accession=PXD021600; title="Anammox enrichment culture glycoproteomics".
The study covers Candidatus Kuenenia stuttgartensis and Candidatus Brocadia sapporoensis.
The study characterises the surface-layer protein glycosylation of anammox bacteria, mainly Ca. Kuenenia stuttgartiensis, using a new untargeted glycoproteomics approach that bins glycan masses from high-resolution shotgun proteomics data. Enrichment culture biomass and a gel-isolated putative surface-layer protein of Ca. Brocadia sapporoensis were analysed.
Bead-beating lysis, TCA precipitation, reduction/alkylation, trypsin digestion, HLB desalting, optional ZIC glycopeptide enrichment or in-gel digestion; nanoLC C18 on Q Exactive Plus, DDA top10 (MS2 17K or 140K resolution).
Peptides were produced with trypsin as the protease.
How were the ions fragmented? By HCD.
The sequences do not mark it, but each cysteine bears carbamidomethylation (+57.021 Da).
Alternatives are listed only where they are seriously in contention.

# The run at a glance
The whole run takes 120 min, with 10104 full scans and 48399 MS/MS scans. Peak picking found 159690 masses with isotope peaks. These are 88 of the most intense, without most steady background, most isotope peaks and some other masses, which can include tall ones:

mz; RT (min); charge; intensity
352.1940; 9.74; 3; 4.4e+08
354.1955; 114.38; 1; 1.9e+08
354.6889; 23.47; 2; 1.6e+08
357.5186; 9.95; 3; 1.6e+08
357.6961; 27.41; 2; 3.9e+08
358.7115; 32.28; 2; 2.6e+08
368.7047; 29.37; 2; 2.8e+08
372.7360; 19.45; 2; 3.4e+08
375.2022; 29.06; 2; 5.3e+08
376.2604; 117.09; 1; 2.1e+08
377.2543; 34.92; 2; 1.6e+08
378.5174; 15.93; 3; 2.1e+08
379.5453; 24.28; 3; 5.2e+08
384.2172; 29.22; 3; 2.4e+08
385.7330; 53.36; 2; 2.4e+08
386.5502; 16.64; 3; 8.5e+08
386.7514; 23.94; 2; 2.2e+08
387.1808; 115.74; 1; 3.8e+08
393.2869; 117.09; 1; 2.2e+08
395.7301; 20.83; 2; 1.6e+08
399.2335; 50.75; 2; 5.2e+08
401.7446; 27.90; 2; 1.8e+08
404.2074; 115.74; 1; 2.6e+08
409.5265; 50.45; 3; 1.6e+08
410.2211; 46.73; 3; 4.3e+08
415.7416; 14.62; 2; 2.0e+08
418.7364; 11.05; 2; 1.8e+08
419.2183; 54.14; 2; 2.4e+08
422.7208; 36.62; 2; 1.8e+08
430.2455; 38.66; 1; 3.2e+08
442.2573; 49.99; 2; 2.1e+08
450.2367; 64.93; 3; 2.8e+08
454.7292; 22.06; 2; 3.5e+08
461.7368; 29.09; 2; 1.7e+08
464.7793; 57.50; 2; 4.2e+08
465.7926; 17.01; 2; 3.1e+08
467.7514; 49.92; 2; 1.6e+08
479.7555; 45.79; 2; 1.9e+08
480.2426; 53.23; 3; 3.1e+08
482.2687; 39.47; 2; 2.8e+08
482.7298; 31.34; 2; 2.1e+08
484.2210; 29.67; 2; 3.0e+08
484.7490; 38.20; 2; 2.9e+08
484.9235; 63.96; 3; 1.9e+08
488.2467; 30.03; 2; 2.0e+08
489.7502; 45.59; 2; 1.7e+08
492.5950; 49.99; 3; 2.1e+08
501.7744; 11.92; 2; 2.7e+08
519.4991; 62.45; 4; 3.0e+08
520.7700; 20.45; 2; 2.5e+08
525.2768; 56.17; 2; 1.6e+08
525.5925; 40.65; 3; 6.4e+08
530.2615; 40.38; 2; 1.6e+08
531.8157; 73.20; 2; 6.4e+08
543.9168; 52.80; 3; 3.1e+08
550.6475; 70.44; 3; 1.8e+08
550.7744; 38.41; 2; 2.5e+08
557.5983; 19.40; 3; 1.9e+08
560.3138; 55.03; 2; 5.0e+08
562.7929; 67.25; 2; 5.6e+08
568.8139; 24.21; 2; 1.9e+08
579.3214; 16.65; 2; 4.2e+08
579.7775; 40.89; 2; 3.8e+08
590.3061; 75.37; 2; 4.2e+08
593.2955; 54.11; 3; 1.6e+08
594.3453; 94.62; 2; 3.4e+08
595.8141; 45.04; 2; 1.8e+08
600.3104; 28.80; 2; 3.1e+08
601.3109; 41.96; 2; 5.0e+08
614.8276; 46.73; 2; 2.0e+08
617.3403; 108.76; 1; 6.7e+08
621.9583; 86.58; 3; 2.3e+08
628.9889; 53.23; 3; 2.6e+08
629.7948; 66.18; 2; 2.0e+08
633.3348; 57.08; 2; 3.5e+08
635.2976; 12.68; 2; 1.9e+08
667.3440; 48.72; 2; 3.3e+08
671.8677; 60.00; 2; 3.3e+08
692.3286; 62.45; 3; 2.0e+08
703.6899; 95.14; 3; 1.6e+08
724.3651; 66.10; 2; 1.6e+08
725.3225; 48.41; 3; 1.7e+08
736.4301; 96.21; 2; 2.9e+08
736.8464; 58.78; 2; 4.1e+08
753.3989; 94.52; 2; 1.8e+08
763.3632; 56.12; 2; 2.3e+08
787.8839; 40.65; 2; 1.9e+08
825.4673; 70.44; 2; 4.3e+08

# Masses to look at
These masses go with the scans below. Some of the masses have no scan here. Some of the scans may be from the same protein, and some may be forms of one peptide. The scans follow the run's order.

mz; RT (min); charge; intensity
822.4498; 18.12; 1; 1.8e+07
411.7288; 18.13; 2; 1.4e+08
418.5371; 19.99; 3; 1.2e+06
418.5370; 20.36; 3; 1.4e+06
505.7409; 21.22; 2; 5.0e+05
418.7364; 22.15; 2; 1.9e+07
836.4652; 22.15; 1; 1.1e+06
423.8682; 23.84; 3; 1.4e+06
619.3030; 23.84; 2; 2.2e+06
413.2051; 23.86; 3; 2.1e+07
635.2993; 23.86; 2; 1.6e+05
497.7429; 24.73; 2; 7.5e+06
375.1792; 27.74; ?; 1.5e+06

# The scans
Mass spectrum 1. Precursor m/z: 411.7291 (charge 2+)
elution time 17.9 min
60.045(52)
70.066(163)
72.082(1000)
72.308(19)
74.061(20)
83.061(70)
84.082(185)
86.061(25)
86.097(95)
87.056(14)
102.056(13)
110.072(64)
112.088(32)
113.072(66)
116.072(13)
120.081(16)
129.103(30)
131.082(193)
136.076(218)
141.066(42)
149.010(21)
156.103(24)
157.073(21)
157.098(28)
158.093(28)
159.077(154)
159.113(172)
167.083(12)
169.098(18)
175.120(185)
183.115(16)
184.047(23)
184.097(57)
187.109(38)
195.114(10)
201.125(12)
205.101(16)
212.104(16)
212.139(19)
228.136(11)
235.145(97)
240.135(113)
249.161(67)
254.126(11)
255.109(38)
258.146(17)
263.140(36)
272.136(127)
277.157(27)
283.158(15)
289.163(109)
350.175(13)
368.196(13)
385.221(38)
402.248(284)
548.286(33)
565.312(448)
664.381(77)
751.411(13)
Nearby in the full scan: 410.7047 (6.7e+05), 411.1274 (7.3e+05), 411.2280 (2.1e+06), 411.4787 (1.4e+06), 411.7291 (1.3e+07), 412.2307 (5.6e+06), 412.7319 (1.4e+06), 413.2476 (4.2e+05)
Match: ASVYINR [98%]
Protein: Nitrite oxidoreductase subunit A (narG, Q1PZD8, Kuenenia stuttgartiensis)
Explained peaks: 72.08 [immonium V], 565.31 [y4], 402.25 [y3], 136.08 [immonium Y], 131.08 [a2], 175.12 [y1], 159.11 [int(SV-CO)], 159.08 [b2], 272.14 [y2-NH3], 240.14 [b3-H2O], 289.16 [y2], 235.15 [int(VY-CO)], 86.10 [immonium L/I], 664.38 [y5], 249.16 [int(YI-CO)], 60.05 [immonium S], 141.07 [b2-H2O], 187.11 [int(SV)], 385.22 [y3-NH3], 263.14 [int(VY)], 548.29 [y4-NH3], 112.09 [immonium R-NH3], 158.09 [y1-NH3], 277.16 [int(YI)], 169.10 [int(SV-H2O)], 258.15 [b3], 283.16 [y4++], 87.06 [immonium N], 751.41 [y6], 350.18 [int(SVY)], 228.14 [int(IN)]

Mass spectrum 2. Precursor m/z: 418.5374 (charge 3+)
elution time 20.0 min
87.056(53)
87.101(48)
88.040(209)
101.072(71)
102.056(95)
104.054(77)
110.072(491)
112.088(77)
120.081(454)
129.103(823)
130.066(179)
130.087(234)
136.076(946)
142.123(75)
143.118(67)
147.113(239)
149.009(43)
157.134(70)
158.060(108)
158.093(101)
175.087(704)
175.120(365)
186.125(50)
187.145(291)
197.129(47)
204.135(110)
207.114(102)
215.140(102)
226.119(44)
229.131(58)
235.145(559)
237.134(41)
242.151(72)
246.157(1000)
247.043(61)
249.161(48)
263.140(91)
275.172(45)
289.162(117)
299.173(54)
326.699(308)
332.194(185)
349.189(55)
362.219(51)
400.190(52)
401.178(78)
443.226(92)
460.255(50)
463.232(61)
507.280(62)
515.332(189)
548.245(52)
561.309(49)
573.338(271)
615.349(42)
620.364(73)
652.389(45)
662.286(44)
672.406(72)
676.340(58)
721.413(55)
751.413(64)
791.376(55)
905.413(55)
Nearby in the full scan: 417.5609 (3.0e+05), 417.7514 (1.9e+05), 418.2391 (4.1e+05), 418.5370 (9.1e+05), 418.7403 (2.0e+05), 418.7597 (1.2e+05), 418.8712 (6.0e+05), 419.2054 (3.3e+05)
Match: DKRFEDNW(ox)K [40%]
Protein: Nitrite oxidoreductase subunit A (narG, Q1PZD8, Kuenenia stuttgartiensis), if the peptide is right
Explained peaks: 129.10 [y1-H2O], 120.08 [immonium F], 147.11 [y1], 130.09 [y1-NH3], 88.04 [a1], 102.06 [immonium E], 112.09 [immonium R-NH3], 463.23 [y3], 676.34 [b5], 349.19 [y2], 905.41 [b7], 791.38 [b6], 87.06 [immonium N], 226.12 [b2-H2O]

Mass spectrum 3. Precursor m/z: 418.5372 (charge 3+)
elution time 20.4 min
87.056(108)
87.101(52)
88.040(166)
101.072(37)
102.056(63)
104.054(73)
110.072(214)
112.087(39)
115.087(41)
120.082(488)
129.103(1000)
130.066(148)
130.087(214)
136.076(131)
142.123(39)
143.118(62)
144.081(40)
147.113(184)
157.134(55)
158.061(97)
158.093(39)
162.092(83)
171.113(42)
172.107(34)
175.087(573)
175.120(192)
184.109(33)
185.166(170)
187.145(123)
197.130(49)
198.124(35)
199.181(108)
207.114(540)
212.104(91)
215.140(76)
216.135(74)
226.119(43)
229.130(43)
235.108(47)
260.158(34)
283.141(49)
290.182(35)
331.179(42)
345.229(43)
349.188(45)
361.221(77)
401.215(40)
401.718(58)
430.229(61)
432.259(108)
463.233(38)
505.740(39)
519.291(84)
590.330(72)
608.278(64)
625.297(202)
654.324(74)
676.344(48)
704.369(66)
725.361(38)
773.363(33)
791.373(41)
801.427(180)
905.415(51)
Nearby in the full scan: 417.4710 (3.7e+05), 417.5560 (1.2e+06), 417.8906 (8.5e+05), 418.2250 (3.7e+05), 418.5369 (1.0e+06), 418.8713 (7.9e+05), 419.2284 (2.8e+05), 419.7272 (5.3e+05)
Match: DKRFEDNW(ox)K [75%]
Protein: Nitrite oxidoreductase subunit A (narG, Q1PZD8, Kuenenia stuttgartiensis), if the peptide is right
Explained peaks: 129.10 [y1-H2O], 120.08 [immonium F], 130.09 [y1-NH3], 147.11 [y1], 88.04 [a1], 87.06 [immonium N], 216.14 [a2], 102.06 [immonium E], 905.42 [b7], 676.34 [b5], 349.19 [y2], 226.12 [b2-H2O], 331.18 [y2-H2O], 791.37 [b6], 112.09 [immonium R-NH3], 505.74 [y7++], 463.23 [y3], 773.36 [b6-H2O]

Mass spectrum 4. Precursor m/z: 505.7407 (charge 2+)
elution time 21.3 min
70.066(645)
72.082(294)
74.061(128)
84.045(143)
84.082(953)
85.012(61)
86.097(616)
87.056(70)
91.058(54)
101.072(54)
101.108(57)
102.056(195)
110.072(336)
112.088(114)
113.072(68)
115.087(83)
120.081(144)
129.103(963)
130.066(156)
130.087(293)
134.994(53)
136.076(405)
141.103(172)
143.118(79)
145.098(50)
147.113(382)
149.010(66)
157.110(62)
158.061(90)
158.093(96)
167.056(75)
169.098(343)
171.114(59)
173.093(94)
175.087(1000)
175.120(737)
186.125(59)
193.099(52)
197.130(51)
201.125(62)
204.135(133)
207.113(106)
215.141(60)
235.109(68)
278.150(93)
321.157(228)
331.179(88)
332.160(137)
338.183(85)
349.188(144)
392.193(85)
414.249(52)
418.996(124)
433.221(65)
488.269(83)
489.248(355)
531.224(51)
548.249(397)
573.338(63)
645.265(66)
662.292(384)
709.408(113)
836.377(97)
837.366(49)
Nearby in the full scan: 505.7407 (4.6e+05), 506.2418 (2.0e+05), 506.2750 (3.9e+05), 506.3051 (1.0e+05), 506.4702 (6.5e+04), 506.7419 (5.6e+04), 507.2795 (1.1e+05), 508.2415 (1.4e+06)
Match: RFEDNW(ox)K [90%]
Protein: Nitrite oxidoreductase subunit A (narG, Q1PZD8, Kuenenia stuttgartiensis)
Explained peaks: 129.10 [y1-H2O], 84.08 [immonium K-NH3], 548.25 [b4], 662.29 [b5], 147.11 [y1], 130.09 [y1-NH3], 102.06 [immonium E], 349.19 [y2], 120.08 [immonium F], 84.05 [immonium E-H2O], 332.16 [y2-NH3], 112.09 [immonium R-NH3], 331.18 [y2-H2O], 87.06 [immonium N], 645.27 [b5-NH3], 433.22 [b3], 101.11 [immonium K], 531.22 [b4-NH3]

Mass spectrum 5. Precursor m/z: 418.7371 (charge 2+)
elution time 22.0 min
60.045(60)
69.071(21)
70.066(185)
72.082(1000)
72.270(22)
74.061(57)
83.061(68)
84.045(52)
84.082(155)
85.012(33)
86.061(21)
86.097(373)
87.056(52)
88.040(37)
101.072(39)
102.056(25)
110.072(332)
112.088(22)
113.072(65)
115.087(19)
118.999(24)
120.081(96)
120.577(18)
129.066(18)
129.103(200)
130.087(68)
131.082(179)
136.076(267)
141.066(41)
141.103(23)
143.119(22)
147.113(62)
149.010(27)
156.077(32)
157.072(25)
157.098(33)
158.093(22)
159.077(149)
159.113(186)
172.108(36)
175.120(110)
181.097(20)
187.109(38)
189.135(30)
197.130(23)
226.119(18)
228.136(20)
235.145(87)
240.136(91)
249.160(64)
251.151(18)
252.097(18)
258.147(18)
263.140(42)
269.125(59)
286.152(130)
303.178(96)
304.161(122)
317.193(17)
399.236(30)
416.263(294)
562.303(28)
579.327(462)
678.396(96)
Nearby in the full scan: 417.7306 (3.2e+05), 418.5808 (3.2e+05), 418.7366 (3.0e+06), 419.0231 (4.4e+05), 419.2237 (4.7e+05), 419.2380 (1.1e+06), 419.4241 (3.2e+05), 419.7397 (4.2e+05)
Relative to scan 1, this peptide measures about 14.02 Da heavier. Recurring here: that scan's b2 and b3. Shifted by that mass: that scan's y1 to 189.14, y2 to 303.18, y3 to 416.26, y4 to 579.33, y5 to 678.40.
Match: ASVYINR(me) [85%]
Protein: Nitrite oxidoreductase subunit A (narG, Q1PZD8, Kuenenia stuttgartiensis)
Explained peaks: 72.08 [immonium V], 579.33 [y4], 86.10 [immonium L/I], 416.26 [y3], 136.08 [immonium Y], 159.11 [int(SV-CO)], 131.08 [a2], 159.08 [b2], 286.15 [y2-NH3], 678.40 [y5], 303.18 [y2], 240.14 [b3-H2O], 235.15 [int(VY-CO)], 60.05 [immonium S], 87.06 [immonium N], 263.14 [int(VY)], 141.07 [b2-H2O], 187.11 [int(SV)], 172.11 [y1-NH3], 189.14 [y1], 399.24 [y3-NH3], 562.30 [y4-NH3], 228.14 [int(IN)], 258.15 [b3]

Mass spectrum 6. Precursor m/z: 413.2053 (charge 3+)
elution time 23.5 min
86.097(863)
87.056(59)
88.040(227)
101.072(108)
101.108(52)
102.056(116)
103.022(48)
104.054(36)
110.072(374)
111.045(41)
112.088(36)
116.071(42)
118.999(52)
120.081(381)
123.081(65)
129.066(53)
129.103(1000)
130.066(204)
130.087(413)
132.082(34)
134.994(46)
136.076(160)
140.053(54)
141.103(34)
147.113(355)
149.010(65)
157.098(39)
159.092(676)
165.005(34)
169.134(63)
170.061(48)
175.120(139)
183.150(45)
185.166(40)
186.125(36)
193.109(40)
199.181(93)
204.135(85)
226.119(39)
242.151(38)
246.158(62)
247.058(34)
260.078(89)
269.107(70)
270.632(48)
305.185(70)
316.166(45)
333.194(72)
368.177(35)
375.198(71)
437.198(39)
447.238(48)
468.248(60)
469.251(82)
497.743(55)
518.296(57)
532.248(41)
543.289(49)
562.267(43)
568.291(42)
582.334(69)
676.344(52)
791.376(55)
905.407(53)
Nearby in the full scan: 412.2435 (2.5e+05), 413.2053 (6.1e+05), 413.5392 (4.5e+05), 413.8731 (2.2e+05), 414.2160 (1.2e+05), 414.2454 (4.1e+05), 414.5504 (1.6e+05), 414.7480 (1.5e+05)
Match: DKRFEDNWK [99%]
Protein: Nitrite oxidoreductase subunit A (narG, Q1PZD8, Kuenenia stuttgartiensis)
Explained peaks: 129.10 [y1-H2O], 159.09 [immonium W], 130.09 [y1-NH3], 120.08 [immonium F], 147.11 [y1], 88.04 [a1], 102.06 [immonium E], 333.19 [y2], 87.06 [immonium N], 497.74 [y7++], 791.38 [b6], 905.41 [b7], 676.34 [b5], 101.11 [immonium K], 447.24 [y3], 316.17 [y2-NH3], 562.27 [y4], 226.12 [b2-H2O], 112.09 [immonium R-NH3]

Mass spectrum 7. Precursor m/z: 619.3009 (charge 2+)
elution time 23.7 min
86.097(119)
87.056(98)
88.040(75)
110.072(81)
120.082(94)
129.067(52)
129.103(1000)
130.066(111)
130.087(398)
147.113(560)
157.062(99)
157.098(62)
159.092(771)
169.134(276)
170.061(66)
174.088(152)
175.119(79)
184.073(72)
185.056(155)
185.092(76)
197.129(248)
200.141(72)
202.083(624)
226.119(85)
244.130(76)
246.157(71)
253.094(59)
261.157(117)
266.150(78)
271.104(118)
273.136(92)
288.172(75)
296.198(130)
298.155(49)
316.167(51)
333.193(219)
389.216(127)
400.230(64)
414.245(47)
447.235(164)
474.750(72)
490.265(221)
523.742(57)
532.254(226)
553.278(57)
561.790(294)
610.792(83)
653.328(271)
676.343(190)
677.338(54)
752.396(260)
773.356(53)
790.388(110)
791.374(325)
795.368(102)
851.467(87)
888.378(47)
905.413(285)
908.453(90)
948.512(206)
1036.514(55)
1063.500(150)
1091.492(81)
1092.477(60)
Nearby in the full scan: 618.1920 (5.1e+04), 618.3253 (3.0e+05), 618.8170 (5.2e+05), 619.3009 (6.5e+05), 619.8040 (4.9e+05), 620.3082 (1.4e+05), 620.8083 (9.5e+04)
Same neutral mass as scan 6, in a different charge state and at about the same time. Recurring here: that scan's b5, b6, b7, y1, y2 and y3.
Match: DKRFEDNWK [90%]
Protein: Nitrite oxidoreductase subunit A (narG, Q1PZD8, Kuenenia stuttgartiensis)
Explained peaks: 129.10 [y1-H2O], 159.09 [immonium W], 147.11 [y1], 130.09 [y1-NH3], 791.37 [b6], 561.79 [y8++], 905.41 [b7], 333.19 [y2], 676.34 [b5], 447.24 [y3], 1063.50 [a8], 87.06 [immonium N], 120.08 [immonium F], 226.12 [b2-H2O], 610.79 [precursor-NH3++], 1091.49 [b8], 244.13 [b2], 88.04 [a1], 400.23 [b3], 553.28 [y8-NH3++], 773.36 [b6-H2O], 316.17 [y2-NH3]
Further peaks fit a co-eluting peptide: NSSPVVYTGANK (2+, m/z 618.82): 202.08 [b2], 261.16 [y2], 389.22 [y4], 490.27 [y5], 653.33 [y6], 752.40 [y7], 851.47 [y8], 948.51 [y9]

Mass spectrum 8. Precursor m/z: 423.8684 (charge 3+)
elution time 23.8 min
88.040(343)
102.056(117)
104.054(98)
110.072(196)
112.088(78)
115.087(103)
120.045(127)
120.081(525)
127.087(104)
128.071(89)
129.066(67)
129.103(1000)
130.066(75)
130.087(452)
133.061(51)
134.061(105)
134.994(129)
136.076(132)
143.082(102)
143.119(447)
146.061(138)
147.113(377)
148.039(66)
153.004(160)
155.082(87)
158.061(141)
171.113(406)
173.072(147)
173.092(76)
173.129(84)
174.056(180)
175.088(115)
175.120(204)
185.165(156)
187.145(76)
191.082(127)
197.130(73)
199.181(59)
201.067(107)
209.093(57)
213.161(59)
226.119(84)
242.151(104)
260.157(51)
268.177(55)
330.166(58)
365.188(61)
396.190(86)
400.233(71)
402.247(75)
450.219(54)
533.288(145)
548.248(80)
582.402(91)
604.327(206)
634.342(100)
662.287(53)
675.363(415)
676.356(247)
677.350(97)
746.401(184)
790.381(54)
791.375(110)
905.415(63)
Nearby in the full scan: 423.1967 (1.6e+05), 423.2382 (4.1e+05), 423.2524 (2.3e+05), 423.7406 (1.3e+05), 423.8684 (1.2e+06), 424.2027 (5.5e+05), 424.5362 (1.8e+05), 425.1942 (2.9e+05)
Relative to scan 6, the neutral mass is about 31.99 Da heavier. The peaks in common include scan 6's b6, b7 and y1. Moved by the same mass: scan 6's y2 to 365.19.
Match: DKRFEDNW(diox)K [90%]
Protein: Nitrite oxidoreductase subunit A (narG, Q1PZD8, Kuenenia stuttgartiensis)
Explained peaks: 129.10 [y1-H2O], 120.08 [immonium F], 130.09 [y1-NH3], 147.11 [y1], 88.04 [a1], 102.06 [immonium E], 791.38 [b6], 396.19 [b6++], 226.12 [b2-H2O], 548.25 [int(RFED)], 112.09 [immonium R-NH3], 400.23 [b3], 905.42 [b7], 365.19 [y2], 330.17 [b5-NH3++]

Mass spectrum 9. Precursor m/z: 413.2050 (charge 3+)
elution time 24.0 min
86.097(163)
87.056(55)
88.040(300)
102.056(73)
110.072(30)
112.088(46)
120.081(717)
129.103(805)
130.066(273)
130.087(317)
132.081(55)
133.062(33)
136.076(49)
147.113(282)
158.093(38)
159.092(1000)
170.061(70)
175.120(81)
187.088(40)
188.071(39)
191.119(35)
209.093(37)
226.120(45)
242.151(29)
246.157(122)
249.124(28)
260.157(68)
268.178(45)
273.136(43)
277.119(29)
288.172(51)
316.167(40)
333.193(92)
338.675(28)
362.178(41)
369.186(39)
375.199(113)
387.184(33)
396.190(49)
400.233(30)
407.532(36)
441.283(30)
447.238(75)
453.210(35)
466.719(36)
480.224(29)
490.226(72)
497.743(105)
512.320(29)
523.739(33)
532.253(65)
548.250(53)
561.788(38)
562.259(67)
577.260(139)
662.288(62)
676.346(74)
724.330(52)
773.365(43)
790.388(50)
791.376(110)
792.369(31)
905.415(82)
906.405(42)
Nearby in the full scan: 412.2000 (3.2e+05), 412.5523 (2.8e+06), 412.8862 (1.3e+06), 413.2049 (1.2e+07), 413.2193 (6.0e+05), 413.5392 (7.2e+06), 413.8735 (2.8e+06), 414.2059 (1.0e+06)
Same precursor as scan 6 and at about the same time. The peaks in common include scan 6's b5, b6, b7, y1, y2, y3, y4 and y7++.
Match: DKRFEDNWK [99%]
Protein: Nitrite oxidoreductase subunit A (narG, Q1PZD8, Kuenenia stuttgartiensis)
Explained peaks: 159.09 [immonium W], 129.10 [y1-H2O], 120.08 [immonium F], 130.09 [y1-NH3], 88.04 [a1], 147.11 [y1], 791.38 [b6], 497.74 [y7++], 333.19 [y2], 905.42 [b7], 447.24 [y3], 676.35 [b5], 102.06 [immonium E], 562.26 [y4], 87.06 [immonium N], 548.25 [int(RFED)], 396.19 [b6++], 112.09 [immonium R-NH3], 226.12 [b2-H2O], 773.37 [b6-H2O], 316.17 [y2-NH3], 561.79 [y8++], 407.53 [precursor-NH3+++], 453.21 [b7++], 387.18 [b6-H2O++], 400.23 [b3], 277.12 [int(FE)], 338.68 [b5++], 249.12 [int(FE-CO)]

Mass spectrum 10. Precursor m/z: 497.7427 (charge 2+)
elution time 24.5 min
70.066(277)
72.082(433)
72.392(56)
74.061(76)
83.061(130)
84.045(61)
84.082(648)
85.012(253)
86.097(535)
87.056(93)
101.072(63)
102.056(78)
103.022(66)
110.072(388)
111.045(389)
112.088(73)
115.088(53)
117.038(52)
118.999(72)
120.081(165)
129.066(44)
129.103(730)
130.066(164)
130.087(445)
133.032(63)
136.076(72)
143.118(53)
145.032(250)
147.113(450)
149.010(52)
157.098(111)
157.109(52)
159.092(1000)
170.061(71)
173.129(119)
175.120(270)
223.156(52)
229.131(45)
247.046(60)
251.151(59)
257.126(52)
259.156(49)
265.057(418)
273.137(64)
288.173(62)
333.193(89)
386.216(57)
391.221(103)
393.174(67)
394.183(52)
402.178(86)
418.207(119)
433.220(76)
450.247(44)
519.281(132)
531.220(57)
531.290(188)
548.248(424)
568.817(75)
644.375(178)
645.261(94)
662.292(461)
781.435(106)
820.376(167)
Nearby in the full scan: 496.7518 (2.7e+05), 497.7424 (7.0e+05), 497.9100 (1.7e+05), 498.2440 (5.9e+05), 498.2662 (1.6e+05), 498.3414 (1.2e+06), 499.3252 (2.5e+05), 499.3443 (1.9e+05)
Against scan 4, the neutral mass is about 16.00 Da lighter. Recurring here: scan 4's b3, b4, b5 and y1. Moved by the same mass: scan 4's y2 to 333.19.
Match: RFEDNWK [98%]
Protein: Nitrite oxidoreductase subunit A (narG, Q1PZD8, Kuenenia stuttgartiensis)
Explained peaks: 159.09 [immonium W], 129.10 [y1-H2O], 84.08 [immonium K-NH3], 662.29 [b5], 147.11 [y1], 130.09 [y1-NH3], 548.25 [b4], 120.08 [immonium F], 645.26 [b5-NH3], 87.06 [immonium N], 333.19 [y2], 102.06 [immonium E], 433.22 [b3], 112.09 [immonium R-NH3], 84.05 [immonium E-H2O], 531.22 [b4-NH3]

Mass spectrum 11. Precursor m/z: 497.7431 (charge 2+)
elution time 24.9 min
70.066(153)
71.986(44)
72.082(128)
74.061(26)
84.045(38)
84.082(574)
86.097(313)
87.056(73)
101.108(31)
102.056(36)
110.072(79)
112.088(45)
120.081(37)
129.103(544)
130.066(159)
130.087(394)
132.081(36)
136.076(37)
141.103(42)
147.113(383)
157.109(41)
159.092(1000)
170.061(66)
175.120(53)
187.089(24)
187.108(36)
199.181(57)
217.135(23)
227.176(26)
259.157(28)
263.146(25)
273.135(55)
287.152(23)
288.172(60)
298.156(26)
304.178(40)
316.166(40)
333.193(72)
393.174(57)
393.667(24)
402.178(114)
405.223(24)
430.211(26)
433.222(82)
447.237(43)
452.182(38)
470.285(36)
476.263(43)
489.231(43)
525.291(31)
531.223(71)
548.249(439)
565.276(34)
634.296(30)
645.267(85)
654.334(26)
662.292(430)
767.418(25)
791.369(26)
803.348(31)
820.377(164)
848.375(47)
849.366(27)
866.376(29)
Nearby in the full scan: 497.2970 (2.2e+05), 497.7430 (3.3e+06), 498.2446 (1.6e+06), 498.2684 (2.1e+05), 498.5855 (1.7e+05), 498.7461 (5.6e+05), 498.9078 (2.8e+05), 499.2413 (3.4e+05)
The same precursor as scan 10 and at about the same time. Shared peaks include that scan's b3, b4, b5, y1 and y2.
Match: RFEDNWK [99%]
Protein: Nitrite oxidoreductase subunit A (narG, Q1PZD8, Kuenenia stuttgartiensis)
Explained peaks: 159.09 [immonium W], 84.08 [immonium K-NH3], 129.10 [y1-H2O], 548.25 [b4], 662.29 [b5], 130.09 [y1-NH3], 147.11 [y1], 820.38 [a6], 645.27 [b5-NH3], 433.22 [b3], 87.06 [immonium N], 333.19 [y2], 531.22 [b4-NH3], 848.38 [b6], 112.09 [immonium R-NH3], 447.24 [y3], 489.23 [precursor-NH3++], 316.17 [y2-NH3], 304.18 [b2], 84.05 [immonium E-H2O], 120.08 [immonium F], 102.06 [immonium E], 101.11 [immonium K], 634.30 [a5], 430.21 [y3-NH3], 405.22 [a3], 287.15 [b2-NH3]

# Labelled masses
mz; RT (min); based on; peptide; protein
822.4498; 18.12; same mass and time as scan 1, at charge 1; ASVYINR; narG
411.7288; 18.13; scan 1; ASVYINR; narG
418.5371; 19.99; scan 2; DKRFEDNW(ox)K (only a guess); narG, if the peptide is right
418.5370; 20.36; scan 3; DKRFEDNW(ox)K (uncertain); narG, if the peptide is right
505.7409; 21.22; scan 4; RFEDNW(ox)K; narG
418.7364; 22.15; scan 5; ASVYINR(me); narG
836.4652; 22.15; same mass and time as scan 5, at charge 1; ASVYINR(me); narG
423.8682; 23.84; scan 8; DKRFEDNW(diox)K; narG
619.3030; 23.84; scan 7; DKRFEDNWK; narG
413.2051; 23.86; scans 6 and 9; DKRFEDNWK; narG
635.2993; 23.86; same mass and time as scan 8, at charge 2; DKRFEDNW(diox)K; narG
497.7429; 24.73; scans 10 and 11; RFEDNWK; narG
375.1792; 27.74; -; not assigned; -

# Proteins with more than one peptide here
- Scans 1, 4, 5, 6, 7, 8, 9, 10 and 11: 3 peptides of Nitrite oxidoreductase subunit A (narG, Q1PZD8, Kuenenia stuttgartiensis). These scans cover residues 751-759 and 766-772 of its 1148 residues. Scans 2 and 3 may belong here too.